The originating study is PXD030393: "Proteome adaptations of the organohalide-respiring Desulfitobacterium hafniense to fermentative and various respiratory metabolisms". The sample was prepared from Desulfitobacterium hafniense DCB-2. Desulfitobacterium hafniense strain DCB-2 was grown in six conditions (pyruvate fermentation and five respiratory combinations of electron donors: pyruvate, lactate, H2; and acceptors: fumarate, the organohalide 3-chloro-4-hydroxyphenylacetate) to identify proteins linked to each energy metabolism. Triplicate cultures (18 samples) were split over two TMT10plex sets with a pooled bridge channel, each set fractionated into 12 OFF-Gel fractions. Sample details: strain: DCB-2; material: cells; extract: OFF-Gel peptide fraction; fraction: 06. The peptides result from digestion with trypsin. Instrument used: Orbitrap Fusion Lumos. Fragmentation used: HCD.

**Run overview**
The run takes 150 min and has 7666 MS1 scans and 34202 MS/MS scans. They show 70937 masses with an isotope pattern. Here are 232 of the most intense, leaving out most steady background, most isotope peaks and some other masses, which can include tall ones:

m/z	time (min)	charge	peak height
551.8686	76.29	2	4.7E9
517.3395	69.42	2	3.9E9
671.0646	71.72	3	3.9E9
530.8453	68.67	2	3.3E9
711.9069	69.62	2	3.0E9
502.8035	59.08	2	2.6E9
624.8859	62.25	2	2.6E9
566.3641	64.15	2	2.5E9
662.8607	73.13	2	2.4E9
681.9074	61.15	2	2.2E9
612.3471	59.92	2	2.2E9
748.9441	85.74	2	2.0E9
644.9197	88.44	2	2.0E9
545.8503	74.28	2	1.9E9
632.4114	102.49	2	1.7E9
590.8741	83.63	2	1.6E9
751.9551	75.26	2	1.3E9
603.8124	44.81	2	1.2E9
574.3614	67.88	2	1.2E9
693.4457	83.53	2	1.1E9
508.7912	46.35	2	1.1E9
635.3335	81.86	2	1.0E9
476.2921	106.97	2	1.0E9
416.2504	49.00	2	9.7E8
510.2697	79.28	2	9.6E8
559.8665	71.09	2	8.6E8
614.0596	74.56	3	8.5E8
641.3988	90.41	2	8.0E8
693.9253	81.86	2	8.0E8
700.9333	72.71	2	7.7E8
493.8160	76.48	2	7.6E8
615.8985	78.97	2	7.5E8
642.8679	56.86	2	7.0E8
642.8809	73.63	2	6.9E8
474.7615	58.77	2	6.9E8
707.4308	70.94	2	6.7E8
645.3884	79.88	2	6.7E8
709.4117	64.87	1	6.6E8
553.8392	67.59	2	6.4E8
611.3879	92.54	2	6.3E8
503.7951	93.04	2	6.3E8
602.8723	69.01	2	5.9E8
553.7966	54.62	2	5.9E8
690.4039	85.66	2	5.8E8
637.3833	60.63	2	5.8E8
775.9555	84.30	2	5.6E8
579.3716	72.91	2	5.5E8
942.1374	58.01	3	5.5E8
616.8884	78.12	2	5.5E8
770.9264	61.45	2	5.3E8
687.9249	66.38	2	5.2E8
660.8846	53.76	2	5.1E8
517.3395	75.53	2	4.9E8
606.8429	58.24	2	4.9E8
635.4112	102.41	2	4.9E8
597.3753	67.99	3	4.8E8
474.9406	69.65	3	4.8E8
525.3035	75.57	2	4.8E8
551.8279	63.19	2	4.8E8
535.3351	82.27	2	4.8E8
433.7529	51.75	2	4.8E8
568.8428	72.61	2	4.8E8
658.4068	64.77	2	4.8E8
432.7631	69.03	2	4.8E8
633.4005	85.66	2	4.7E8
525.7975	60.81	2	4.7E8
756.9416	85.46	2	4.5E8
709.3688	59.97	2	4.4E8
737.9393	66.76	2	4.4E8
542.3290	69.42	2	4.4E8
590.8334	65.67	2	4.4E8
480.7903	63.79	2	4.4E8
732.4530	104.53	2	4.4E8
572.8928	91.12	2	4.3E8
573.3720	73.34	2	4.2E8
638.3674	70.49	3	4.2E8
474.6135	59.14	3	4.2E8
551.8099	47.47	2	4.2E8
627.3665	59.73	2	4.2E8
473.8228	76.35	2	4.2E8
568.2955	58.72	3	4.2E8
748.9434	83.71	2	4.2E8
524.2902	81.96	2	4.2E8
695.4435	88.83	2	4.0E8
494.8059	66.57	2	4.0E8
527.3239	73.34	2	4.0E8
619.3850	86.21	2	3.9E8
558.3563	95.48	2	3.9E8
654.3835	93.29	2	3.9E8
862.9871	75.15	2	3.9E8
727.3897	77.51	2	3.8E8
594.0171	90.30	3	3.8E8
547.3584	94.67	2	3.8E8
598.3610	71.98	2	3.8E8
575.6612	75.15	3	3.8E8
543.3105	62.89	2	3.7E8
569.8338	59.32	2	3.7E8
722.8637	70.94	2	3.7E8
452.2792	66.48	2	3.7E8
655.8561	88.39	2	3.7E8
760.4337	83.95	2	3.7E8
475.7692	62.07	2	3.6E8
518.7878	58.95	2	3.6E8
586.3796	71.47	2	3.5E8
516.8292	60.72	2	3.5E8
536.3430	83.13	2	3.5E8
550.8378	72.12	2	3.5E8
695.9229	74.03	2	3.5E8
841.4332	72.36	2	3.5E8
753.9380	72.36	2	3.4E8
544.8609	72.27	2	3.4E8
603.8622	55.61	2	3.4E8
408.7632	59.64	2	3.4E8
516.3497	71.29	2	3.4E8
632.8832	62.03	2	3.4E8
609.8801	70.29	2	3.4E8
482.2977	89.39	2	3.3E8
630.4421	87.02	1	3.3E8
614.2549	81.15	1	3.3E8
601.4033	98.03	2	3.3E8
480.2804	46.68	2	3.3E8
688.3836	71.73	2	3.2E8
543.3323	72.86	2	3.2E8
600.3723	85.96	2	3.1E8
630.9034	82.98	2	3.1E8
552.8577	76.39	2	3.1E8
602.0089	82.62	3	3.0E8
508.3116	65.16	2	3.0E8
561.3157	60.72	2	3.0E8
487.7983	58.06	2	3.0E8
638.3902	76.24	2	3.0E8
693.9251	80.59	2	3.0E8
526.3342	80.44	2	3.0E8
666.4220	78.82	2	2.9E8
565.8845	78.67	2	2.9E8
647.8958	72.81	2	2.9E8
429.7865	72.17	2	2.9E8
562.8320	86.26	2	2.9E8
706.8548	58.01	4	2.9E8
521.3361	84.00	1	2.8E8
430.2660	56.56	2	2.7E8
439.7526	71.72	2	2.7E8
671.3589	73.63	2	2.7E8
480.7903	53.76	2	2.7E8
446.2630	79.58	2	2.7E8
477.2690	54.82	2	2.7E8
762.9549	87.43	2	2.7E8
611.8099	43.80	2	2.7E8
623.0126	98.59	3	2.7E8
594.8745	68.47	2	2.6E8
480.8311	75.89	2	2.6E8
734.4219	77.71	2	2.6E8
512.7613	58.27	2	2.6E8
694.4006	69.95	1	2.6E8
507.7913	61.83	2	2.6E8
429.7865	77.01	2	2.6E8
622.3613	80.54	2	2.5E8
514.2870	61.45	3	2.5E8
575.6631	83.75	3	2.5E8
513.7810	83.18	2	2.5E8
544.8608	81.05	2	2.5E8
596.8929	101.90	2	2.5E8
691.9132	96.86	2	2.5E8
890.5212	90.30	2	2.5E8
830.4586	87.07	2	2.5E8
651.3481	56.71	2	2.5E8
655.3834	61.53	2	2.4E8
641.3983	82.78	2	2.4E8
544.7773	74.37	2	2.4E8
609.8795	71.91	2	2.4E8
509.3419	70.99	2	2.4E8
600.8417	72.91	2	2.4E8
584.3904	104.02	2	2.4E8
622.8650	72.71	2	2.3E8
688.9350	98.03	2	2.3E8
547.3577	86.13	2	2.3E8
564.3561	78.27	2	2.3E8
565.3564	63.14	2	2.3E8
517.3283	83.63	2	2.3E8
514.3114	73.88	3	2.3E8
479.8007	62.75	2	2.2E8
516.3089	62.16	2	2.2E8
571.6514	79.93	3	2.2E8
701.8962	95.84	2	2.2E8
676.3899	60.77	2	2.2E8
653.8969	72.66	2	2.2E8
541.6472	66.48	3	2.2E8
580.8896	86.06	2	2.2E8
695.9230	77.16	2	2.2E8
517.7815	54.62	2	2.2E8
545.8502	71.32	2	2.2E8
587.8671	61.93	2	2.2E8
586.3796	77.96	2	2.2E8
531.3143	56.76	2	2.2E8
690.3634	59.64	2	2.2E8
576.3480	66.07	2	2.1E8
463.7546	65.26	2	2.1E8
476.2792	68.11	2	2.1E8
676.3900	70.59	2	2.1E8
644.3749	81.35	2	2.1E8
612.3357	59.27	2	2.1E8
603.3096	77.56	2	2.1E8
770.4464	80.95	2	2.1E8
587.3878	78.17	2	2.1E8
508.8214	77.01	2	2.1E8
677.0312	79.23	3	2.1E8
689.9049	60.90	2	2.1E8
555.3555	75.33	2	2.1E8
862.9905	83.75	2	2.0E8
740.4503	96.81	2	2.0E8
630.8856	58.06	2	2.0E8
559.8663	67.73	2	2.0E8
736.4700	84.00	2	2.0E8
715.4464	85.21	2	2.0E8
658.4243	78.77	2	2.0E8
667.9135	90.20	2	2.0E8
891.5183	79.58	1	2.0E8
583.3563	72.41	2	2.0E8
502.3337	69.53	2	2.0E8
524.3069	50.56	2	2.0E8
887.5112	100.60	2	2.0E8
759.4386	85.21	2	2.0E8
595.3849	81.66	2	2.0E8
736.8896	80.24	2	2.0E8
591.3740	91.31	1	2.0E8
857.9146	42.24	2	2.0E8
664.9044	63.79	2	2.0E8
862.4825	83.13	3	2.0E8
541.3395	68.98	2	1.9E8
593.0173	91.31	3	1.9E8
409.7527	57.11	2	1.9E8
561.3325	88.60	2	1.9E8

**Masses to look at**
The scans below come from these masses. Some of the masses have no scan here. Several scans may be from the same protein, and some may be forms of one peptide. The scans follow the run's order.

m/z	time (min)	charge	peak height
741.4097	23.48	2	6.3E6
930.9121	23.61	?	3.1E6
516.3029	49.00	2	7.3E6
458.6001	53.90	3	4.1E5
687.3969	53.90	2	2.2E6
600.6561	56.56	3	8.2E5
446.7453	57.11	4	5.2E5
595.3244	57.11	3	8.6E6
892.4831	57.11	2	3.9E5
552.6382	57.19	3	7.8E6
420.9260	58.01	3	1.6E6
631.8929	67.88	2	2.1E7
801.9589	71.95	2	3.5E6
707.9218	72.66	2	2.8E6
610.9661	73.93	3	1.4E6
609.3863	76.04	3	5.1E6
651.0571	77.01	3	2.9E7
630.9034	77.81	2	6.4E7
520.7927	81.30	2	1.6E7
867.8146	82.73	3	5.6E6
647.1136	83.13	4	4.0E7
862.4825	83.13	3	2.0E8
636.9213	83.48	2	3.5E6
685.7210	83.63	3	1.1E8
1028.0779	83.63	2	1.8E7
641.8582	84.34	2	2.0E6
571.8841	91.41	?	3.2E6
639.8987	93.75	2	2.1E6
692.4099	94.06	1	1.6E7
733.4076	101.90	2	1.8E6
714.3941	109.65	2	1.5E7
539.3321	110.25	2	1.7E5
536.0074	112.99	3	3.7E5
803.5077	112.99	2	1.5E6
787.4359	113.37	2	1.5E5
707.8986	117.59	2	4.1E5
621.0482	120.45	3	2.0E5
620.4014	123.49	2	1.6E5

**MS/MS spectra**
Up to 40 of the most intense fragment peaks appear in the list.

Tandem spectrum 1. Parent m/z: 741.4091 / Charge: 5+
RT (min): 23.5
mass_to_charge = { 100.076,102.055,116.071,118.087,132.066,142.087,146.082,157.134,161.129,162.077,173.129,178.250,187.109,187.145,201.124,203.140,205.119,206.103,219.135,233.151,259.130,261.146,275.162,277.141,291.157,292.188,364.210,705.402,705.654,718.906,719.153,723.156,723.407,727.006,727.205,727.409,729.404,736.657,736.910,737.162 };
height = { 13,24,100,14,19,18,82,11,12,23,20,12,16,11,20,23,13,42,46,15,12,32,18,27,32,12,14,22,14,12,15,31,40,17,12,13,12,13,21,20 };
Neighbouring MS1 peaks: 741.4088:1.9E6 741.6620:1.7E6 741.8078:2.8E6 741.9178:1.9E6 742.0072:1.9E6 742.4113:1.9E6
Assignments: nothing assigned
Top hit: unknown

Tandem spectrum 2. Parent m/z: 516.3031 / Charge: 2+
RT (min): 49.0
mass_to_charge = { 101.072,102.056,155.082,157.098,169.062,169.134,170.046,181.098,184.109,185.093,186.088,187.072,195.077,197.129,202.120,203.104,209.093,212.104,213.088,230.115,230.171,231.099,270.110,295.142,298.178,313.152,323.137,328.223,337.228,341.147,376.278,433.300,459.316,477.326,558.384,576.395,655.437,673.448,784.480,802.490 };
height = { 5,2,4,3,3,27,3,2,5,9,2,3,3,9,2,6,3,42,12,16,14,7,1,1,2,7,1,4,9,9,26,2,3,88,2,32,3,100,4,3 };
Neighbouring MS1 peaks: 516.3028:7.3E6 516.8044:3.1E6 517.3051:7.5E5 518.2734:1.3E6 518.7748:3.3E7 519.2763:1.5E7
Assignments: 376.278: y1 +K[+229.1629]; 477.326: y2 +T; 576.395: y3 +V; 673.448: y4 +P; 337.228: y4(2+); 802.490: y5 +E; 230.115: b3 +GAT; 459.316: y2-H2O; 558.384: y3-H2O; 655.437: y4-H2O; 328.223: y4-H2O(2+); 784.480: y5-H2O; 212.104: b3-H2O; 341.147: b4-H2O; 101.072: a2; 202.120: a3; 169.134: internal-PV-CO; 197.129: internal-PV; 203.104: internal-TE-CO; 213.088: internal-TE-H2O; 231.099: internal-TE; 298.178: internal-PVT; 102.056: immonium E; 230.171: intact tag
Top hit: GATEPVTK[+229.1629]
Confidence: 99%
Other possibilities: none found
Source protein: Large ribosomal subunit protein uL22 (rplV, B8G1X1)

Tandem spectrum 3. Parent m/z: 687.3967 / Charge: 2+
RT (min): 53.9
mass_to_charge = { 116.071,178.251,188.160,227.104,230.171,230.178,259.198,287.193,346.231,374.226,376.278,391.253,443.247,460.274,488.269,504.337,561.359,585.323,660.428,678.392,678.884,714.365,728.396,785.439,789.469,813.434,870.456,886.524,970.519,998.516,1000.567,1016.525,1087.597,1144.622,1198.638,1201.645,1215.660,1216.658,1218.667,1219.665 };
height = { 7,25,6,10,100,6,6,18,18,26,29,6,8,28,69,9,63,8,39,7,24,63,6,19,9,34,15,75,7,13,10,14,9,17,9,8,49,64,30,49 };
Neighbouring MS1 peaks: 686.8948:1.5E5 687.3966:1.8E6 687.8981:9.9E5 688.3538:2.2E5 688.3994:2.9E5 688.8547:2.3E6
Assignments: 376.278: y1 +K[+229.1629]; 504.337: y2 +Q; 561.359: y3 +G; 660.428: y4 +V; 789.469: y5 +E; 886.524: y6 +P; 1000.567: y7 +N; 1087.597: y8 +S; 287.193: b1 +[+229.1629]-G; 374.226: b2 +S; 488.269: b3 +N; 585.323: b4 +P; 714.365: b5 +E; 813.434: b6 +V; 870.456: b7 +G; 998.516: b8 +Q; 259.198: a1; 346.231: a2; 460.274: a3; 785.439: a6; 970.519: a8; 678.392: precursor-H2O(2+); 678.884: precursor-NH3(2+); 227.104: internal-PE; 230.171: intact tag
Top hit: [+229.1629]-GSNPEVGQK[+229.1629]
Confidence: 99%
Other possibilities: none found
Source protein: Flagellar motor switch protein FliG (Dhaf_4149, B8FTR5)

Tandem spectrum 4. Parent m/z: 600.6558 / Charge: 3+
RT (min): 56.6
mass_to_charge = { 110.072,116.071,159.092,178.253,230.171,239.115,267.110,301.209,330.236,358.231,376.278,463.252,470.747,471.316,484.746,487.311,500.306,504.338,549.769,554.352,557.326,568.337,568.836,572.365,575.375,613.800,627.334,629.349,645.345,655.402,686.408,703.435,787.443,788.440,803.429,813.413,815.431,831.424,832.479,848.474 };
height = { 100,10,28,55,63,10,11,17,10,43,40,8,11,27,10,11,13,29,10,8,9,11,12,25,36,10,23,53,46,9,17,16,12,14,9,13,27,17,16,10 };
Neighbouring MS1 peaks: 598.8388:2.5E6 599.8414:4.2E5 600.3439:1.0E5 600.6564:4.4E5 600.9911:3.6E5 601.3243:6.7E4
Assignments: 376.278: y1 +K[+229.1629]; 504.338: y2 +Q; 575.375: y3 +A; 703.435: y4 +Q; 832.479: y5 +E; 301.209: b1 +[+229.1629]-A; 500.306: b3 +QA; 629.349: b4 +E; 831.424: b5 +W[+15.9949]; 484.746: b6(2+) +H; 487.311: y2-NH3; 686.408: y4-NH3; 813.413: b5-H2O; 803.429: a5; 239.115: internal-HE-CO; 267.110: internal-HE; 110.072: immonium H; 159.092: immonium W; 230.171: intact tag
Top hit: [+229.1629]-AQAEW[+15.9949]HEQAQK[+229.1629]
Confidence: 50%
Other possibilities: [+229.1629]-AQAEWH[+15.9949]EQAQK[+229.1629] - 25%; another sequence or form - 25%
The fragments leave the site open.
Source protein: Major membrane immunogen, membrane-anchored lipoprotein (Dhaf_1503, B8FP30), if the peptide is right

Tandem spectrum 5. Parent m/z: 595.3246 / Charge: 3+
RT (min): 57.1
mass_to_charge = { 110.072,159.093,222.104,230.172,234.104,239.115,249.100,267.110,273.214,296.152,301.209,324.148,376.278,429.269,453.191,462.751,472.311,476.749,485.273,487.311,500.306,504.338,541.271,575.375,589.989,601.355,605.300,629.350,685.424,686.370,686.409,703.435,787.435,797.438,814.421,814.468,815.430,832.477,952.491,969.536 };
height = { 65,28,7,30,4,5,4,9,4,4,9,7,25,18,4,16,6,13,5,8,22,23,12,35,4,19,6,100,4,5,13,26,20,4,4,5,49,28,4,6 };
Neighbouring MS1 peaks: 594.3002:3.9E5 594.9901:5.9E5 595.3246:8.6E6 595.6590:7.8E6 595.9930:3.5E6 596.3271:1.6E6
Assignments: 376.278: y1 +K[+229.1629]; 504.338: y2 +Q; 575.375: y3 +A; 703.435: y4 +Q; 832.477: y5 +E; 969.536: y6 +H; 485.273: y6(2+); 301.209: b1 +[+229.1629]-A; 429.269: b2 +Q; 500.306: b3 +A; 629.350: b4 +E; 815.430: b5 +W; 952.491: b6 +H; 476.749: b6(2+); 541.271: b7(2+) +E; 605.300: b8(2+) +Q; 487.311: y2-NH3; 685.424: y4-H2O; 686.409: y4-NH3; 814.468: y5-H2O; 273.214: a1; 472.311: a3; 601.355: a4; 787.435: a5; 239.115: internal-HE-CO; 249.100: internal-HE-H2O; 267.110: internal-HE; 296.152: internal-WH-CO; 324.148: internal-WH; 453.191: internal-EWH; 110.072: immonium H; 159.093: immonium W; 230.172: intact tag
Top hit: [+229.1629]-AQAEWHEQAQK[+229.1629]
Confidence: 99%
Other possibilities: none found
Source protein: Major membrane immunogen, membrane-anchored lipoprotein (Dhaf_1503, B8FP30)

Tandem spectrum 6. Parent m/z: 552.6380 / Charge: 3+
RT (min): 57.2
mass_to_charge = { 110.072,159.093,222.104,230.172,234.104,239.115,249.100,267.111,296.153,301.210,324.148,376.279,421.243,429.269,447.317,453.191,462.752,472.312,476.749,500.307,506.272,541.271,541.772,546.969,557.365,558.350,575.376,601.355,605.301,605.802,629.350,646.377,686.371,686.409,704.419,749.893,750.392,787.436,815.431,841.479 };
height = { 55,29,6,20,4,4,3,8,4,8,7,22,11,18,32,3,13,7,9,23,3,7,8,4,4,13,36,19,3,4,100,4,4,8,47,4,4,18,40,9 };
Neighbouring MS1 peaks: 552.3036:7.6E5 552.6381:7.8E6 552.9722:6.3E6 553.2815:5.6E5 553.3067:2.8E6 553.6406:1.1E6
Assignments: 376.279: y1 +K[+229.1629]; 447.317: y2 +A; 575.376: y3 +Q; 704.419: y4 +E; 841.479: y5 +H; 421.243: y5(2+); 301.210: b1 +[+229.1629]-A; 429.269: b2 +Q; 500.307: b3 +A; 629.350: b4 +E; 815.431: b5 +W; 476.749: b6(2+) +H; 541.271: b7(2+) +E; 605.301: b8(2+) +Q; 557.365: y3-H2O; 558.350: y3-NH3; 686.409: y4-H2O; 472.312: a3; 601.355: a4; 787.436: a5; 546.969: precursor-NH3(3+); 239.115: internal-HE-CO; 249.100: internal-HE-H2O; 267.111: internal-HE; 296.153: internal-WH-CO; 324.148: internal-WH; 453.191: internal-EWH; 110.072: immonium H; 159.093: immonium W; 230.172: intact tag; 541.772: b7(2+) 13C; 605.802: b8(2+) 13C
Top hit: [+229.1629]-AQAEWHEQAK[+229.1629]
Confidence: 99%
Other possibilities: none found
Source protein: Major membrane immunogen, membrane-anchored lipoprotein (Dhaf_1503, B8FP30)

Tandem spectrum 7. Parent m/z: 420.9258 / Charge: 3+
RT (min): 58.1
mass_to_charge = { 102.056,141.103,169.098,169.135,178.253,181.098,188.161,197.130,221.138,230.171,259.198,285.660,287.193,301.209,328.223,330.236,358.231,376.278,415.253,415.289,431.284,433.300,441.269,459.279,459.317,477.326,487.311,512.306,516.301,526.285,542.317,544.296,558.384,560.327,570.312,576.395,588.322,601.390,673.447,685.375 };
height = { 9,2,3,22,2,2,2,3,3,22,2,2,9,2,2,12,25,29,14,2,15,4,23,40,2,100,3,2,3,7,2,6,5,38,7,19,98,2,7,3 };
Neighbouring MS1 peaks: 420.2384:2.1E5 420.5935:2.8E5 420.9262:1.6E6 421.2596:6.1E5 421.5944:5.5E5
Compared with scan 2, the neutral mass is about 229.16 Da heavier. Shared peaks include scan 2's y1, y2, y3 and y4. Shifted by that mass: that scan's b3 to 459.279.
Assignments: 376.278: y1 +K[+229.1629]; 477.326: y2 +T; 576.395: y3 +V; 673.447: y4 +P; 287.193: b1 +[+229.1629]-G; 358.231: b2 +A; 459.279: b3 +T; 588.322: b4 +E; 685.375: b5 +P; 459.317: y2-H2O; 558.384: y3-H2O; 328.223: y4-H2O(2+); 441.269: b3-H2O; 570.312: b4-H2O; 259.198: a1; 330.236: a2; 431.284: a3; 560.327: a4; 415.253: precursor-NH3(3+); 169.135: internal-PV-CO; 197.130: internal-PV; 102.056: immonium E; 230.171: intact tag
Top hit: [+229.1629]-GATEPVTK[+229.1629]
Confidence: 99%
Other possibilities: none found
Source protein: Large ribosomal subunit protein uL22 (rplV, B8G1X1)

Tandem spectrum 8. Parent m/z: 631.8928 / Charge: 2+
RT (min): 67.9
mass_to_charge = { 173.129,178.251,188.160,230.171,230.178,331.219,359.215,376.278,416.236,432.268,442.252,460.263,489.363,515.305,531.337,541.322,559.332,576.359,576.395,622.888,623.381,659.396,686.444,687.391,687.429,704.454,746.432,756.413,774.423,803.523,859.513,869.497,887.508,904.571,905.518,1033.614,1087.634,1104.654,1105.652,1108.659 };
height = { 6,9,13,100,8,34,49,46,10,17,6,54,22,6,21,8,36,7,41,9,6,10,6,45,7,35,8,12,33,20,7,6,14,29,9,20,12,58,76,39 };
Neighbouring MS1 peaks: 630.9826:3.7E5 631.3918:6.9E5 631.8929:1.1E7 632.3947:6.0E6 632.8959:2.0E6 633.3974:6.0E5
Assignments: 376.278: y1 +K[+229.1629]; 489.363: y2 +L; 576.395: y3 +S; 704.454: y4 +Q; 803.523: y5 +V; 904.571: y6 +T; 359.215: b1 +[+229.1629]-E; 460.263: b2 +T; 559.332: b3 +V; 687.391: b4 +Q; 774.423: b5 +S; 887.508: b6 +L; 686.444: y4-H2O; 687.429: y4-NH3; 442.252: b2-H2O; 541.322: b3-H2O; 756.413: b5-H2O; 869.497: b6-H2O; 331.219: a1; 432.268: a2; 531.337: a3; 659.396: a4; 746.432: a5; 859.513: a6; 622.888: precursor-H2O(2+); 623.381: precursor-NH3(2+); 230.171: intact tag
Top hit: [+229.1629]-ETVQSLK[+229.1629]
Confidence: 99%
Other possibilities: none found
Source protein: Cobalamin B12-binding domain protein (Dhaf_4611, B8FXL1)

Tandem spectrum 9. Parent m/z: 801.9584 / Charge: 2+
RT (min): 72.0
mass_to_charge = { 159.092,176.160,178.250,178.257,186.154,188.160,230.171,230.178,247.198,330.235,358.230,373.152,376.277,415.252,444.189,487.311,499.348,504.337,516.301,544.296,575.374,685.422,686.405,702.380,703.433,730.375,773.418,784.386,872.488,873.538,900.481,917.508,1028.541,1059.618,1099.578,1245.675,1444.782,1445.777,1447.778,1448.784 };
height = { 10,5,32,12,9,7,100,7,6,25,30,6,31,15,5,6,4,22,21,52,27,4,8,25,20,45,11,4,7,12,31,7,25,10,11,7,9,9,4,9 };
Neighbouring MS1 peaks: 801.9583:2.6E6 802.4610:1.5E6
Assignments: 376.277: y1 +K[+229.1629]; 504.337: y2 +Q; 575.374: y3 +A; 703.433: y4 +Q; 873.538: y6 +AV; 1059.618: y7 +W; 1245.675: y9 +GE; 358.230: b1 +[+229.1629]-Q; 415.252: b2 +G; 544.296: b3 +E; 730.375: b4 +W; 900.481: b6 +AV; 1028.541: b7 +Q; 1099.578: b8 +A; 487.311: y2-NH3; 685.422: y4-H2O; 686.405: y4-NH3; 784.386: b5-NH3; 330.235: a1; 516.301: a3; 702.380: a4; 872.488: a6; 373.152: internal-GEW; 444.189: internal-GEWA; 159.092: immonium W; 230.171: intact tag
Top hit: [+229.1629]-QGEWAVQAQK[+229.1629]
Confidence: 99%
Other possibilities: none found
Source protein: Major membrane immunogen, membrane-anchored lipoprotein (Dhaf_1503, B8FP30)

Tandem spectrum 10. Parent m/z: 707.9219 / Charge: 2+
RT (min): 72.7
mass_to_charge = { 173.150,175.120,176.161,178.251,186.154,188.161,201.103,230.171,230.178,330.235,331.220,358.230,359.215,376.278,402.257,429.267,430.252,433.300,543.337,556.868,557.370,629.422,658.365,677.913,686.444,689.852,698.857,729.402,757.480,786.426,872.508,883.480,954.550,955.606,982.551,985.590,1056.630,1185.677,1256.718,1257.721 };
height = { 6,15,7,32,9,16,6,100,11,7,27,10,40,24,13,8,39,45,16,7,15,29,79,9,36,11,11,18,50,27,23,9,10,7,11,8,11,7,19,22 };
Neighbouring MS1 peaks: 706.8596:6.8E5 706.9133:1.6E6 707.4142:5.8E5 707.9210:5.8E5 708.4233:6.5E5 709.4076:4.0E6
Assignments: 376.278: y1 +K[+229.1629]; 433.300: y2 +G; 629.422: y4 +PV; 686.444: y5 +G; 757.480: y6 +A; 872.508: y7 +D; 985.590: y8 +L; 1056.630: y9 +A; 359.215: b1 +[+229.1629]-Q[+0.9840]; 430.252: b2 +A; 543.337: b3 +L; 658.365: b4 +D; 729.402: b5 +A; 786.426: b6 +G; 883.480: b7 +P; 982.551: b8 +V; 331.220: a1; 402.257: a2; 954.550: a8; 230.171: intact tag
Top hit: [+229.1629]-Q[+0.9840]ALDAGPVGK[+229.1629]
Confidence: 99%
Other possibilities: none found
Source protein: Major membrane immunogen, membrane-anchored lipoprotein (Dhaf_1503, B8FP30)

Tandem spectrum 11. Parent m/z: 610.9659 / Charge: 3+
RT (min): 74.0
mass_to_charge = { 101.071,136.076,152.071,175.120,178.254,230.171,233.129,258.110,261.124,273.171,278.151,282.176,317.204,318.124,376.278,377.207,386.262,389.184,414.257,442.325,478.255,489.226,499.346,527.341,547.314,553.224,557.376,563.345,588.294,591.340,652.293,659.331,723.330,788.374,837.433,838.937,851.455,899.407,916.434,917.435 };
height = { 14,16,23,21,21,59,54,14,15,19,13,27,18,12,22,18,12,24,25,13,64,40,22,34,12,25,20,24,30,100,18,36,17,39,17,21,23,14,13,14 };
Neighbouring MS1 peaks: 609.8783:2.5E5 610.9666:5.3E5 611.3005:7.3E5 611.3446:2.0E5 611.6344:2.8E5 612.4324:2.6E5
Assignments: 175.120: y1 +R; 553.224: y4 +AM[+15.9949]C[+57.0215]; 652.293: y5 +V; 723.330: y6 +A; 377.207: b1 +[+229.1629]-M[+15.9949]; 478.255: b2 +T; 591.340: b3 +I; 851.455: b5 +PY; 318.124: y2-NH3; 489.226: y4-CH4SO; 588.294: y5-CH4SO; 659.331: y6-CH4SO; 788.374: y7-CH4SO; 916.434: y8-CH4SO; 414.257: b2-CH4SO; 527.341: b3-CH4SO; 563.345: a3; 389.184: internal-PYQ; 101.071: immonium Q; 136.076: immonium Y; 230.171: intact tag; 917.435: y8-CH4SO 13C
Top hit: [+229.1629]-M[+15.9949]TIPYQEAVAM[+15.9949]C[+57.0215]R
Confidence: 99%
Other possibilities: none found
Source protein: Oligopeptidase F (Dhaf_3050, B8G012)

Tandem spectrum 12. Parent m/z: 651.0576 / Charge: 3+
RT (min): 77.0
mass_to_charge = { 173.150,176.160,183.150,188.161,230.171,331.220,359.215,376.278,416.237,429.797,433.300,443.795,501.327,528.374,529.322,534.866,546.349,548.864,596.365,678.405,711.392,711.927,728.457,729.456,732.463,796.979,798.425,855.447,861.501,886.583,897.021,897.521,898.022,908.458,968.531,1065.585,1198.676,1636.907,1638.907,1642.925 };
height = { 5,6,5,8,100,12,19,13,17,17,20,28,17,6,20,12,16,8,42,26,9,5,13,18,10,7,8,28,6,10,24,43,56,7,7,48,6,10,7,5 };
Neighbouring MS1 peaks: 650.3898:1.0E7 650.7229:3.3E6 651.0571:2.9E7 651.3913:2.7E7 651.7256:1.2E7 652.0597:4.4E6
Assignments: 376.278: y1 +K[+229.1629]; 433.300: y2 +G; 596.365: y3 +Y; 711.392: y4 +D; 798.425: y5 +S; 855.447: y6 +G; 968.531: y7 +L; 1065.585: y8 +P; 711.927: y9(2+) +K[+229.1629]; 796.979: y11(2+) +GL; 359.215: b1 +[+229.1629]-E; 416.237: b2 +G; 529.322: b3 +L; 886.583: b4 +K[+229.1629]; 443.795: b4(2+); 548.864: b6(2+) +PL; 678.405: b9(2+) +GSD; 331.220: a1; 501.327: a3; 528.374: internal-GLK[+229.1629]; 230.171: intact tag
Top hit: [+229.1629]-EGLK[+229.1629]PLGSDYGK[+229.1629]
Confidence: 99%
Other possibilities: none found
Source protein: Oligopeptidase F (Dhaf_3050, B8G012)

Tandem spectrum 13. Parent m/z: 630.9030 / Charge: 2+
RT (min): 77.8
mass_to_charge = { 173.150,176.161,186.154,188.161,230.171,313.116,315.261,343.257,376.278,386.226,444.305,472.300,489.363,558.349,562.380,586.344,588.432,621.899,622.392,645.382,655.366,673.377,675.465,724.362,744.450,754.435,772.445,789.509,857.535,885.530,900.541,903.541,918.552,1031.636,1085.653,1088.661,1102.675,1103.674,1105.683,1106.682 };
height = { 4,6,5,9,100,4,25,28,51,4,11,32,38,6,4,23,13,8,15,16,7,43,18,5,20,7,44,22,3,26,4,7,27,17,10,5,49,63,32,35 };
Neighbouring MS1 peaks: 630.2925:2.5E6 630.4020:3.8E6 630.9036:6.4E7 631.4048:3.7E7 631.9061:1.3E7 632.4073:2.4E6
Assignments: 376.278: y1 +K[+229.1629]; 489.363: y2 +I; 588.432: y3 +V; 675.465: y4 +S; 789.509: y5 +N; 918.552: y6 +E; 343.257: b1 +[+229.1629]-L; 472.300: b2 +E; 586.344: b3 +N; 673.377: b4 +S; 772.445: b5 +V; 885.530: b6 +I; 900.541: y6-H2O; 655.366: b4-H2O; 754.435: b5-H2O; 315.261: a1; 444.305: a2; 558.349: a3; 645.382: a4; 744.450: a5; 857.535: a6; 621.899: precursor-H2O(2+); 622.392: precursor-NH3(2+); 230.171: intact tag
Top hit: [+229.1629]-LENSVIK[+229.1629]
Confidence: 99%
Other possibilities: none found
Source protein: Ribose-phosphate pyrophosphokinase (prs, B8FY56)

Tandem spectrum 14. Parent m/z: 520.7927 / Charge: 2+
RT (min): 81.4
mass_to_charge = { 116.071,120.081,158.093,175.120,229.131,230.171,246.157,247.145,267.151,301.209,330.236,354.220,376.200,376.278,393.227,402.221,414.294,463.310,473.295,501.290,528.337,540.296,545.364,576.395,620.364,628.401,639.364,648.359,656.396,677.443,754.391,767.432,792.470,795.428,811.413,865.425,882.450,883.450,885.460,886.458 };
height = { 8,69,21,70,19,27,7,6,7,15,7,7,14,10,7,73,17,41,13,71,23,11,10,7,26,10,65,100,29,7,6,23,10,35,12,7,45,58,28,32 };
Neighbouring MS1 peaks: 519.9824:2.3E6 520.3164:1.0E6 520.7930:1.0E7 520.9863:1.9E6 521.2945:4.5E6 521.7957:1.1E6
Assignments: 175.120: y1 +R; 246.157: y2 +A; 393.227: y3 +F; 540.296: y4 +F; 639.364: y5 +V; 754.391: y6 +D; 402.221: b2 +[+229.1629]-GD; 501.290: b3 +V; 648.359: b4 +F; 795.428: b5 +F; 158.093: y1-NH3; 229.131: y2-NH3; 376.200: y3-NH3; 473.295: a3; 620.364: a4; 767.432: a5; 247.145: internal-VF; 120.081: immonium F; 230.171: intact tag
Top hit: [+229.1629]-GDVFFAR
Confidence: 99%
Other possibilities: none found
Source protein: Oligopeptidase F (Dhaf_3050, B8G012)

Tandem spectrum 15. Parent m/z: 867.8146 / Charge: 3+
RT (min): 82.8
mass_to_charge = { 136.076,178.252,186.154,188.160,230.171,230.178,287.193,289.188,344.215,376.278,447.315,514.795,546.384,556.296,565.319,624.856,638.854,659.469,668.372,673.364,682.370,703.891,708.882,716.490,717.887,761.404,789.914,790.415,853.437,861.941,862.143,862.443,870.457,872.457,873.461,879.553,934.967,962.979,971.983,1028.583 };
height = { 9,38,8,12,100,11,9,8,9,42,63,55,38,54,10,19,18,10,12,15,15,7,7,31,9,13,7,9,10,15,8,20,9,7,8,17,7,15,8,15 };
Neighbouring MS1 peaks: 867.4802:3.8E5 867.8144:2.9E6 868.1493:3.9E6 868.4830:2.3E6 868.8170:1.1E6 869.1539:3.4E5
Assignments: nothing assigned
Top hit: no peptide assigned

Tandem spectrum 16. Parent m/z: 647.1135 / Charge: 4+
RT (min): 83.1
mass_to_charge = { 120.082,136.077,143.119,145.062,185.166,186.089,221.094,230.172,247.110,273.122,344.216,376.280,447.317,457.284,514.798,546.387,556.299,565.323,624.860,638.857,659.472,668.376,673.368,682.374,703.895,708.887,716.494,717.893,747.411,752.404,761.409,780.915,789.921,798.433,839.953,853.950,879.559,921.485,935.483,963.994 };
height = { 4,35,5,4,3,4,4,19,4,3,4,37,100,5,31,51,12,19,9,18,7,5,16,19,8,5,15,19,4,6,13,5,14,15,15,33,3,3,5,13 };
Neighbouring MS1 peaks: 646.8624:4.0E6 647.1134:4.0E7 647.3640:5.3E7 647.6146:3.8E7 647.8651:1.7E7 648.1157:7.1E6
Assignments: 376.280: y1 +K[+229.1629]; 447.317: y2 +A; 546.387: y3 +V; 659.472: y4 +L; 716.494: y5 +G; 879.559: y6 +Y; 344.216: b2 +[+229.1629]-GG; 556.299: b4 +PD; 457.284: b5(2+) +K[+229.1629]; 514.798: b6(2+) +D; 565.323: b7(2+) +T; 638.857: b8(2+) +F; 682.374: b9(2+) +S; 717.893: b10(2+) +A; 761.409: b11(2+) +S; 789.921: b12(2+) +G; 853.950: b13(2+) +Q; 935.483: b14(2+) +Y; 963.994: b15(2+) +G; 673.368: b9-H2O(2+); 708.887: b10-H2O(2+); 752.404: b11-H2O(2+); 780.915: b12-H2O(2+); 145.062: internal-SG; 186.089: internal-GQ; 221.094: internal-YG; 273.122: internal-SGQ; 120.082: immonium F; 136.077: immonium Y; 230.172: intact tag
Top hit: [+229.1629]-GGPDK[+229.1629]DTFSASGQYGLVAK[+229.1629]
Confidence: 99%
Other possibilities: none found
Source protein: Major membrane immunogen, membrane-anchored lipoprotein (Dhaf_1503, B8FP30)

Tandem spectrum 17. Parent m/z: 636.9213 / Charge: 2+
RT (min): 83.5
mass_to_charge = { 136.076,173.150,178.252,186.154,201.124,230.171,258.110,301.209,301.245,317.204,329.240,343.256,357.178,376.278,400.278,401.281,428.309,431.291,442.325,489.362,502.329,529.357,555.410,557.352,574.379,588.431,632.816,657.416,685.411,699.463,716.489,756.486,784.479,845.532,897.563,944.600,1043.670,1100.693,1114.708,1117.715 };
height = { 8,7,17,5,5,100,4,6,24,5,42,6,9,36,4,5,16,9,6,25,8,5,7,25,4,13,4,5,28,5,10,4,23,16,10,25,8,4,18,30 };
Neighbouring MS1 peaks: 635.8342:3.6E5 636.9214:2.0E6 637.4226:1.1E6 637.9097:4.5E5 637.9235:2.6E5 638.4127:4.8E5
Assignments: 376.278: y1 +K[+229.1629]; 489.362: y2 +L; 588.431: y3 +V; 716.489: y4 +Q; 845.532: y5 +E; 944.600: y6 +V; 329.240: b1 +[+229.1629]-V; 428.309: b2 +V; 557.352: b3 +E; 685.411: b4 +Q; 784.479: b5 +V; 897.563: b6 +L; 699.463: y4-NH3; 301.245: a1; 529.357: a3; 657.416: a4; 756.486: a5; 258.110: internal-EQ; 357.178: internal-VEQ; 230.171: intact tag
Top hit: [+229.1629]-VVEQVLK[+229.1629]
Confidence: 99%
Other possibilities: none found
Source protein: Stage 0 sporulation protein A homolog (Dhaf_1285, B8G223)

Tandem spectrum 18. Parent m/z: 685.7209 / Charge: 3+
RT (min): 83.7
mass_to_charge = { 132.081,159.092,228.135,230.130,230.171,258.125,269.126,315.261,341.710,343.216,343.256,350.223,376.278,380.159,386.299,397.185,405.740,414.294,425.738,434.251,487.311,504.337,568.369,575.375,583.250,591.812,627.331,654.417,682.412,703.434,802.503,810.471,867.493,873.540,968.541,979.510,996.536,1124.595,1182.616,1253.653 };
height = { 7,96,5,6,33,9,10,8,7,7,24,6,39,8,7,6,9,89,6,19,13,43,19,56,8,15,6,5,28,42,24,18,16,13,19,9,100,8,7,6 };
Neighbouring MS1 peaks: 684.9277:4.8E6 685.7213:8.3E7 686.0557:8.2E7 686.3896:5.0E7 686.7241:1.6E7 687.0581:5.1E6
Against scan 9, this peptide measures about 452.24 Da heavier. Recurring here: that scan's y1, y2, y3, y4 and y6. Shifted by that mass: that scan's b1 to 810.471 (b6 here), b2 to 867.493 (b7 here), b3 to 996.536 (b8 here), b4 to 1182.616 (b9 here).
Assignments: 376.278: y1 +K[+229.1629]; 504.337: y2 +Q; 575.375: y3 +A; 703.434: y4 +Q; 802.503: y5 +V; 873.540: y6 +A; 343.256: b1 +[+229.1629]-L; 414.294: b2 +A; 568.369: b4 +PG; 682.412: b5 +N; 810.471: b6 +Q; 867.493: b7 +G; 996.536: b8 +E; 1182.616: b9 +W; 1253.653: b10 +A; 487.311: y2-NH3; 979.510: b8-NH3; 315.261: a1; 386.299: a2; 654.417: a5; 968.541: a8; 228.135: internal-VQ; 230.130: internal-WA-CO; 258.125: internal-WA; 269.126: internal-PGN; 397.185: internal-PGNQ; 583.250: internal-PGNQGE; 159.092: immonium W; 230.171: intact tag
Top hit: [+229.1629]-LAPGNQGEWAVQAQK[+229.1629]
Confidence: 99%
Other possibilities: none found
Source protein: Major membrane immunogen, membrane-anchored lipoprotein (Dhaf_1503, B8FP30)

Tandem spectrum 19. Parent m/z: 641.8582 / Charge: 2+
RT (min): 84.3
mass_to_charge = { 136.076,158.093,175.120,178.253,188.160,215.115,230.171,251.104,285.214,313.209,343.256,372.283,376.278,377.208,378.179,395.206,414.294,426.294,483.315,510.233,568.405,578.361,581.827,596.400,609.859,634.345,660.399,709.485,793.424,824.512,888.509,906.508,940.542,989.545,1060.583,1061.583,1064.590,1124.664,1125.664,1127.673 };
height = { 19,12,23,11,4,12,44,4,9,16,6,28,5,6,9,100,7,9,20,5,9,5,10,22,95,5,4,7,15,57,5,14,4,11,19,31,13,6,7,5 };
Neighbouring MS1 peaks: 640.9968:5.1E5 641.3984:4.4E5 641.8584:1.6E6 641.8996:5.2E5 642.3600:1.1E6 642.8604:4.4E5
Assignments: 175.120: y1 +R; 395.206: y3 +YG; 510.233: y4 +D; 793.424: y7 +GII; 906.508: y8 +I; 377.208: b1 +[+229.1629]-M[+15.9949]; 660.399: b4 +IGI; 888.509: b6 +ID; 158.093: y1-NH3; 215.115: y2-NH3; 378.179: y3-NH3; 426.294: b2-CH4SO; 483.315: b3-CH4SO; 596.400: b4-CH4SO; 709.485: b5-CH4SO; 824.512: b6-CH4SO; 609.859: precursor-CH4SO(2+); 136.076: immonium Y; 230.171: intact tag
Top hit: [+229.1629]-M[+15.9949]IGIIDYGR
Confidence: 99%
Other possibilities: none found
Source protein: Imidazole glycerol phosphate synthase subunit HisH (hisH, B8FP22)

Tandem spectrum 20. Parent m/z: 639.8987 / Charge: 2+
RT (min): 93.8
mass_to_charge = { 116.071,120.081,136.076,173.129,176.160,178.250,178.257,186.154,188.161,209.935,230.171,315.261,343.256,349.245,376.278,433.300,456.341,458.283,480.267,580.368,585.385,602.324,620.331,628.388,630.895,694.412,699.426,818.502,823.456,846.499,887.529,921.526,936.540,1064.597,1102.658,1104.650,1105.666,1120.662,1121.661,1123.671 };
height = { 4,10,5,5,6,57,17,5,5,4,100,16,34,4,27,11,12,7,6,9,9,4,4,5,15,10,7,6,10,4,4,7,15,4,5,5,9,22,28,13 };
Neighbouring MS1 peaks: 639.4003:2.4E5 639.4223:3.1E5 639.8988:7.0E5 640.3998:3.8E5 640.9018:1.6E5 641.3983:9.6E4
Assignments: 376.278: y1 +K[+229.1629]; 433.300: y2 +G; 580.368: y3 +F; 694.412: y4 +N; 823.456: y5 +E; 936.540: y6 +L; 343.256: b1 +[+229.1629]-L; 456.341: b2 +L; 585.385: b3 +E; 699.426: b4 +N; 846.499: b5 +F; 315.261: a1; 818.502: a5; 630.895: precursor-H2O(2+); 120.081: immonium F; 230.171: intact tag
Top hit: [+229.1629]-LLENFGK[+229.1629]
Confidence: 99%
Other possibilities: none found
Source protein: Imidazole glycerol phosphate synthase subunit HisH (hisH, B8FP22)

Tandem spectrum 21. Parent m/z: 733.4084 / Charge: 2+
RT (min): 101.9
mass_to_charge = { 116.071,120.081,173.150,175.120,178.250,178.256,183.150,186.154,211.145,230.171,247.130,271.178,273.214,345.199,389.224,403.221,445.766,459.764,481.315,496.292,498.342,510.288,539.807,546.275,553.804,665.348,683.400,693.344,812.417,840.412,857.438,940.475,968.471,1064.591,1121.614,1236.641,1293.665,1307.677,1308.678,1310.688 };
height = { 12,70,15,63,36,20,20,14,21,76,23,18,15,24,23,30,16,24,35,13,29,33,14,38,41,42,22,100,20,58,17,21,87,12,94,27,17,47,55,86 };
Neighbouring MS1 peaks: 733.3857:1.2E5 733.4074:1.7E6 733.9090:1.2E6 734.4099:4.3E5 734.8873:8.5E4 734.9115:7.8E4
Assignments: 175.120: y1 +R; 498.342: y4 +PLL; 1064.591: y9; 1121.614: y10 +G; 345.199: b1 +[+229.1629]-D; 546.275: b4 +GSG; 693.344: b5 +F; 840.412: b6 +F; 968.471: b7 +Q; 271.178: y2-NH3; 481.315: y4-NH3; 665.348: a5; 812.417: a6; 940.475: a7; 183.150: internal-PL-CO; 211.145: internal-PL; 120.081: immonium F; 230.171: intact tag
Top hit: [+229.1629]-DGSGFFQPLLR
Confidence: 99%
Other possibilities: none found
Source protein: Succinate dehydrogenase (Dhaf_0773, B8FWV1)

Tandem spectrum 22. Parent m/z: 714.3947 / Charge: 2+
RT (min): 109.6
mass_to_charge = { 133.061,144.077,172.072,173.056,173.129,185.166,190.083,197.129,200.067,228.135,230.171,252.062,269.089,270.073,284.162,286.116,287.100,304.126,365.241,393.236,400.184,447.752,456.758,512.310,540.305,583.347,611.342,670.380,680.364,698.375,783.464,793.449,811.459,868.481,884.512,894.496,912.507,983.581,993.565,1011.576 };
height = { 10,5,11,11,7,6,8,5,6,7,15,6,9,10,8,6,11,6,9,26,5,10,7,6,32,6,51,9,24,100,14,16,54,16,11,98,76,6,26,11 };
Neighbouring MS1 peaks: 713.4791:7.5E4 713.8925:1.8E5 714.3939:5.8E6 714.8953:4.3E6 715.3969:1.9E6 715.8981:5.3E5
Assignments: 133.061: y1 +N; 190.083: y2 +G; 304.126: y3 +N; 393.236: b1 +[+229.1629]-Y; 540.305: b2 +F; 611.342: b3 +A; 698.375: b4 +S; 811.459: b5 +L; 912.507: b6 +T; 1011.576: b7 +V; 172.072: y2-H2O; 173.056: y2-NH3; 286.116: y3-H2O; 287.100: y3-NH3; 400.184: y4-NH3; 680.364: b4-H2O; 793.449: b5-H2O; 894.496: b6-H2O; 993.565: b7-H2O; 365.241: a1; 512.310: a2; 583.347: a3; 670.380: a4; 783.464: a5; 884.512: a6; 983.581: a7; 228.135: internal-IN; 230.171: intact tag
Top hit: [+229.1629]-YFASLTVINGN
Confidence: 99%
Other possibilities: none found
Source protein: Major membrane immunogen, membrane-anchored lipoprotein (Dhaf_1503, B8FP30)

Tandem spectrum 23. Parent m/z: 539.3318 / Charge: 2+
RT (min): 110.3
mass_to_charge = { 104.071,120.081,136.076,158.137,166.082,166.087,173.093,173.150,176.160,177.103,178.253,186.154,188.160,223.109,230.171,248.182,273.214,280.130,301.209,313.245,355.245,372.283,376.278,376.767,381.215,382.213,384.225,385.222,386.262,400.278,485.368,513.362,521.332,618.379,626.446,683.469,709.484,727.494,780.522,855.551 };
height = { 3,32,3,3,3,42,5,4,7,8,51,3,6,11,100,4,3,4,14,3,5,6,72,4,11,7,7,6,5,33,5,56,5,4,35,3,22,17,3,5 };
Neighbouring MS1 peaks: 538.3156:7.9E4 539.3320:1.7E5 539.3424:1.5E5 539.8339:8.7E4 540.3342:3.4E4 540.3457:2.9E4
Assignments: 166.087: y1 +F; 223.109: y2 +G; 280.130: y3 +G; 301.209: b1 +[+229.1629]-A; 400.278: b2 +V; 513.362: b3 +I; 626.446: b4 +L; 727.494: b5 +T; 855.551: b7 +AG; 709.484: b5-H2O; 780.522: b6-H2O; 273.214: a1; 372.283: a2; 485.368: a3; 173.093: internal-TA; 120.081: immonium F; 230.171: intact tag
Top hit: [+229.1629]-AVILTAGGF
Confidence: 99%
Other possibilities: none found
Source protein: Succinate dehydrogenase (Dhaf_0773, B8FWV1)

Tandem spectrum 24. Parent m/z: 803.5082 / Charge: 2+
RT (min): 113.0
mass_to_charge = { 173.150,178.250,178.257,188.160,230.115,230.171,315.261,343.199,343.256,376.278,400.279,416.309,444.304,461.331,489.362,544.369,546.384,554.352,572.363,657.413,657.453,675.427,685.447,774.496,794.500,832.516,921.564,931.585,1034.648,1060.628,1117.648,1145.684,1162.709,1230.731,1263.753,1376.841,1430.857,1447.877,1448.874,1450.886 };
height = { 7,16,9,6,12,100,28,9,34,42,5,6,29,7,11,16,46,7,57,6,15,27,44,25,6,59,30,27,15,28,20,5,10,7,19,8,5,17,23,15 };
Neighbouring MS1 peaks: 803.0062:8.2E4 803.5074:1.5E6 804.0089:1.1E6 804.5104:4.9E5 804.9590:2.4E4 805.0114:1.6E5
Assignments: 376.278: y1 +K[+229.1629]; 489.362: y2 +I; 546.384: y3 +G; 675.427: y4 +E; 774.496: y5 +V; 921.564: y6 +F; 1034.648: y7 +L; 1162.709: y8 +Q; 1263.753: y9 +T; 343.256: b1 +[+229.1629]-L; 444.304: b2 +T; 572.363: b3 +Q; 685.447: b4 +L; 832.516: b5 +F; 931.585: b6 +V; 1060.628: b7 +E; 1117.648: b8 +G; 1230.731: b9 +I; 657.413: y4-H2O; 1145.684: y8-NH3; 554.352: b3-H2O; 315.261: a1; 416.309: a2; 544.369: a3; 657.453: a4; 794.500: precursor-H2O(2+); 230.115: internal-TQ; 343.199: internal-TQL; 230.171: intact tag
Top hit: [+229.1629]-LTQLFVEGIK[+229.1629]
Confidence: 99%
Other possibilities: none found
Source protein: cysteine desulfurase (Dhaf_3910, B8FSD7)

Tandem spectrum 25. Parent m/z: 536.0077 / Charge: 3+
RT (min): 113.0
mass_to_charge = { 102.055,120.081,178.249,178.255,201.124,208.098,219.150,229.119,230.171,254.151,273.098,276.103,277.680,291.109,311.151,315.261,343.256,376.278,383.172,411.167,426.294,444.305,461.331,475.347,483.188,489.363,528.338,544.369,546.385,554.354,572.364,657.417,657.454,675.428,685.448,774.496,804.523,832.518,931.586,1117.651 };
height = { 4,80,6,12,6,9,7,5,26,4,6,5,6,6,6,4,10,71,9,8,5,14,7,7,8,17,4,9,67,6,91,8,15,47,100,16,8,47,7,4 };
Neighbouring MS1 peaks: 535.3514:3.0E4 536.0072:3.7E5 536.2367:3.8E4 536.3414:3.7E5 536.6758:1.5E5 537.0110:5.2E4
The same neutral mass as scan 24, in a different charge state and at about the same time. Shared peaks include scan 24's b5, b6, b8, y1, y2, y3, y4 and y5.
Assignments: 376.278: y1 +K[+229.1629]; 489.363: y2 +I; 546.385: y3 +G; 675.428: y4 +E; 774.496: y5 +V; 343.256: b1 +[+229.1629]-L; 444.305: b2 +T; 572.364: b3 +Q; 685.448: b4 +L; 832.518: b5 +F; 931.586: b6 +V; 1117.651: b8 +EG; 657.417: y4-H2O; 426.294: b2-H2O; 554.354: b3-H2O; 315.261: a1; 544.369: a3; 657.454: a4; 804.523: a5; 201.124: internal-VE-CO; 229.119: internal-VE; 102.055: immonium E; 120.081: immonium F; 230.171: intact tag
Top hit: [+229.1629]-LTQLFVEGIK[+229.1629]
Confidence: 99%
Other possibilities: none found
Source protein: cysteine desulfurase (Dhaf_3910, B8FSD7)

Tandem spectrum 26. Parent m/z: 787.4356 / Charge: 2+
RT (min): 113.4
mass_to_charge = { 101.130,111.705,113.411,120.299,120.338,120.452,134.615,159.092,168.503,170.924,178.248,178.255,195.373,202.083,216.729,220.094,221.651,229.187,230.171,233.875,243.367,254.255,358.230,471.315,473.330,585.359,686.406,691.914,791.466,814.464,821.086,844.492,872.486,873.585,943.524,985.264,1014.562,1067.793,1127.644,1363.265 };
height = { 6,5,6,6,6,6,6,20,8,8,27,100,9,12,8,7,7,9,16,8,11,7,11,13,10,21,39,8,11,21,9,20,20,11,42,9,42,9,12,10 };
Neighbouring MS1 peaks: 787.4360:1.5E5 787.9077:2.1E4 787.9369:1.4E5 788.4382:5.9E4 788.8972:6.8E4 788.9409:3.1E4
Assignments: 220.094: y2 +SN; 358.230: b1 +[+229.1629]-Q; 471.315: b2 +I; 585.359: b3 +N; 686.406: b4 +T; 872.486: b5 +W; 943.524: b6 +A; 1014.562: b7 +A; 1127.644: b8 +I; 202.083: y2-H2O; 844.492: a5; 159.092: immonium W; 230.171: intact tag
Top hit: [+229.1629]-QINTWAAILNSN
Confidence: 99%
Other possibilities: none found
Source protein: Oligopeptidase F (Dhaf_3050, B8G012)

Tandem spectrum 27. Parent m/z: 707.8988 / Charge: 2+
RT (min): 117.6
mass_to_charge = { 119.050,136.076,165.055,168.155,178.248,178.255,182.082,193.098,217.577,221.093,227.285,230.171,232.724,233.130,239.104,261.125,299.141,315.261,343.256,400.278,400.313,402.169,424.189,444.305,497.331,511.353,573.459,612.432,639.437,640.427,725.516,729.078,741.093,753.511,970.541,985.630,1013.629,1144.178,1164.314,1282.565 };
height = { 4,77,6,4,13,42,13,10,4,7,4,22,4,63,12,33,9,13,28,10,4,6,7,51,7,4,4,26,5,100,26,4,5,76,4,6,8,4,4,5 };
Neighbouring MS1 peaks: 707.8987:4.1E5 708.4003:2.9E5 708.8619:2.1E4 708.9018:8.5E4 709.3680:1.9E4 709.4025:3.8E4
Assignments: 182.082: y1 +Y; 239.104: y2 +G; 402.169: y3 +Y; 343.256: b1 +[+229.1629]-I; 444.305: b2 +T; 640.427: b4 +PV; 753.511: b5 +I; 1013.629: b7 +PY; 221.093: y2-H2O; 315.261: a1; 612.432: a4; 725.516: a5; 985.630: a7; 233.130: internal-PY-CO; 261.125: internal-PY; 424.189: internal-PYY; 136.076: immonium Y; 230.171: intact tag
Top hit: [+229.1629]-ITPVIPYYGY
Confidence: 99%
Other possibilities: none found
Source protein: Ribose-phosphate pyrophosphokinase (prs, B8FY56)

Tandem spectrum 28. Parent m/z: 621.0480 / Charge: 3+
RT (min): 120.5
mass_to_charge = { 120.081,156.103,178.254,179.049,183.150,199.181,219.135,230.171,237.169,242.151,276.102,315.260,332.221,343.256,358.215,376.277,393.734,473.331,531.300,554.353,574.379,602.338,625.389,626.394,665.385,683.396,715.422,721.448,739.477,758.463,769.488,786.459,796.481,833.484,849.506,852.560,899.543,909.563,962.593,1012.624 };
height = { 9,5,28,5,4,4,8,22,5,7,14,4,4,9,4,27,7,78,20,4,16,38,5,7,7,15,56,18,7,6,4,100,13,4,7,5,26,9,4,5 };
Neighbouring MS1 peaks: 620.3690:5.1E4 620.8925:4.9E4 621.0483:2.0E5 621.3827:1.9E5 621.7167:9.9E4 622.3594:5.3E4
Assignments: 376.277: y1 +K[+229.1629]; 473.331: y2 +P; 237.169: y2(2+); 574.379: y3 +T; 721.448: y4 +F; 849.506: y5 +Q; 962.593: y6 +L; 531.300: b3 +[+229.1629]-VSD; 602.338: b4 +A; 715.422: b5 +L; 786.459: b6 +A; 899.543: b7 +I; 1012.624: b8 +L; 758.463: a6; 242.151: internal-LQ; 120.081: immonium F; 230.171: intact tag
Top hit: [+229.1629]-VSDALAILQFTPK[+229.1629]
Confidence: 99%
Other possibilities: none found
Source protein: Large ribosomal subunit protein uL22 (rplV, B8G1X1)

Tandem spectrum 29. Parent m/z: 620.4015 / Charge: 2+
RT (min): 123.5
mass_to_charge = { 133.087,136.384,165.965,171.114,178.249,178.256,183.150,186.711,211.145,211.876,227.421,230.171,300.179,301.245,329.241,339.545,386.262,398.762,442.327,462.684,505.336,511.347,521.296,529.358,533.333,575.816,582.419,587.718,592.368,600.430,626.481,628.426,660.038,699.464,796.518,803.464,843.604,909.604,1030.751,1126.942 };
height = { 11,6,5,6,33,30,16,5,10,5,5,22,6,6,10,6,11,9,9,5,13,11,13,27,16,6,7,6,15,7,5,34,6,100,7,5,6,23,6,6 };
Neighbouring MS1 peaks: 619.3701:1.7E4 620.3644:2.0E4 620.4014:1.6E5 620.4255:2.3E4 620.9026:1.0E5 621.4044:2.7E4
Assignments: 329.241: b1 +[+229.1629]-V; 442.327: b2 +L; 529.358: b3 +S; 628.426: b4 +V; 699.464: b5 +A; 796.518: b6 +P; 909.604: b7 +L; 511.347: b3-H2O; 301.245: a1; 600.430: a4; 171.114: internal-VA; 183.150: internal-PL-CO; 211.145: internal-PL; 230.171: intact tag
Top hit: [+229.1629]-VLSVAPLLGAA
Confidence: 99%
Other possibilities: none found
Source protein: Ribose-phosphate pyrophosphokinase (prs, B8FY56)

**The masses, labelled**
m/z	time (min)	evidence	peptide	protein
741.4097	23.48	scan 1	unlabelled	-
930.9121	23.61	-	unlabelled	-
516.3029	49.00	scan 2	GATEPVTK[+229.1629]	rplV
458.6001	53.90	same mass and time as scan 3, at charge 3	[+229.1629]-GSNPEVGQK[+229.1629]	Flagellar motor switch protein FliG (B8FTR5)
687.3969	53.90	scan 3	[+229.1629]-GSNPEVGQK[+229.1629]	Flagellar motor switch protein FliG (B8FTR5)
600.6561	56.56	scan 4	[+229.1629]-AQAEW[+15.9949]HEQAQK[+229.1629] (only a guess)	Major membrane immunogen, membrane-anchored lipoprotein (B8FP30), if the peptide is right
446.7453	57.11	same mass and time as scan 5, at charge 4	[+229.1629]-AQAEWHEQAQK[+229.1629]	Major membrane immunogen, membrane-anchored lipoprotein (B8FP30)
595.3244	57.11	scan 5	[+229.1629]-AQAEWHEQAQK[+229.1629]	Major membrane immunogen, membrane-anchored lipoprotein (B8FP30)
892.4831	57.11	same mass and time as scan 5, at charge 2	[+229.1629]-AQAEWHEQAQK[+229.1629]	Major membrane immunogen, membrane-anchored lipoprotein (B8FP30)
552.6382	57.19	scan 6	[+229.1629]-AQAEWHEQAK[+229.1629]	Major membrane immunogen, membrane-anchored lipoprotein (B8FP30)
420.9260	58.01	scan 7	[+229.1629]-GATEPVTK[+229.1629]	rplV
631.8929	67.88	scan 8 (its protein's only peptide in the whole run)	[+229.1629]-ETVQSLK[+229.1629]	Cobalamin B12-binding domain protein (B8FXL1) (rests on one peptide)
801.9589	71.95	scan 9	[+229.1629]-QGEWAVQAQK[+229.1629]	Major membrane immunogen, membrane-anchored lipoprotein (B8FP30)
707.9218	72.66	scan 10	[+229.1629]-Q[+0.9840]ALDAGPVGK[+229.1629]	Major membrane immunogen, membrane-anchored lipoprotein (B8FP30)
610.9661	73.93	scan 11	[+229.1629]-M[+15.9949]TIPYQEAVAM[+15.9949]C[+57.0215]R	Oligopeptidase F (B8G012)
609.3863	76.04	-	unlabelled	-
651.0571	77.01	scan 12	[+229.1629]-EGLK[+229.1629]PLGSDYGK[+229.1629]	Oligopeptidase F (B8G012)
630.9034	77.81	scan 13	[+229.1629]-LENSVIK[+229.1629]	prs
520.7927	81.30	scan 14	[+229.1629]-GDVFFAR	Oligopeptidase F (B8G012)
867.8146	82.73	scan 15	unlabelled	-
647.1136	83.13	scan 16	[+229.1629]-GGPDK[+229.1629]DTFSASGQYGLVAK[+229.1629]	Major membrane immunogen, membrane-anchored lipoprotein (B8FP30)
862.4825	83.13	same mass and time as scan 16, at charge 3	[+229.1629]-GGPDK[+229.1629]DTFSASGQYGLVAK[+229.1629]	Major membrane immunogen, membrane-anchored lipoprotein (B8FP30)
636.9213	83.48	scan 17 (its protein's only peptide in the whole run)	[+229.1629]-VVEQVLK[+229.1629]	Stage 0 sporulation protein A homolog (B8G223) (rests on one peptide)
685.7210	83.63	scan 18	[+229.1629]-LAPGNQGEWAVQAQK[+229.1629]	Major membrane immunogen, membrane-anchored lipoprotein (B8FP30)
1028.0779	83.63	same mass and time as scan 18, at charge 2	[+229.1629]-LAPGNQGEWAVQAQK[+229.1629]	Major membrane immunogen, membrane-anchored lipoprotein (B8FP30)
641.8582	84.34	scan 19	[+229.1629]-M[+15.9949]IGIIDYGR	hisH
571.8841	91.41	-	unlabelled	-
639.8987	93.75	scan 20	[+229.1629]-LLENFGK[+229.1629]	hisH
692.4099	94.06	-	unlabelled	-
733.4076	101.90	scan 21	[+229.1629]-DGSGFFQPLLR	Succinate dehydrogenase (B8FWV1)
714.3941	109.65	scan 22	[+229.1629]-YFASLTVINGN	Major membrane immunogen, membrane-anchored lipoprotein (B8FP30)
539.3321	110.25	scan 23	[+229.1629]-AVILTAGGF	Succinate dehydrogenase (B8FWV1)
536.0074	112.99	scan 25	[+229.1629]-LTQLFVEGIK[+229.1629]	cysteine desulfurase (B8FSD7)
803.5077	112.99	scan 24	[+229.1629]-LTQLFVEGIK[+229.1629]	cysteine desulfurase (B8FSD7)
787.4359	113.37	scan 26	[+229.1629]-QINTWAAILNSN	Oligopeptidase F (B8G012)
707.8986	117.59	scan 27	[+229.1629]-ITPVIPYYGY	prs
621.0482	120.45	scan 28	[+229.1629]-VSDALAILQFTPK[+229.1629]	rplV
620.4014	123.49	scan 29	[+229.1629]-VLSVAPLLGAA	prs

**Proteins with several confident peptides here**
- Scans 2, 7 and 28: 2 peptides of Large ribosomal subunit protein uL22 (rplV, B8G1X1). These scans cover residues 30-50 of its 114 residues.
- Scans 5, 6, 9, 10, 16, 18 and 22: 7 peptides of Major membrane immunogen, membrane-anchored lipoprotein (Dhaf_1503, B8FP30). These scans cover residues 84-102, 105-115, 157-166, 188-198, 232-241 and 353-367 of its 415 residues. Scan 4 may belong here too.
- Scans 11, 12, 14 and 26: 4 peptides of Oligopeptidase F (Dhaf_3050, B8G012). These scans cover residues 229-240, 243-249 and 316-340 of its 599 residues.
- Scans 13, 27 and 29: 3 peptides of Ribose-phosphate pyrophosphokinase (prs, B8FY56). These scans cover residues 87-96, 261-267 and 288-298 of its 313 residues.
- Scans 19 and 20: 2 peptides of Imidazole glycerol phosphate synthase subunit HisH (hisH, B8FP22). These scans cover residues 1-9 and 192-198 of its 211 residues.
- Scans 21 and 23: 2 peptides of Succinate dehydrogenase (Dhaf_0773, B8FWV1). These scans cover residues 215-225 and 272-280 of its 542 residues.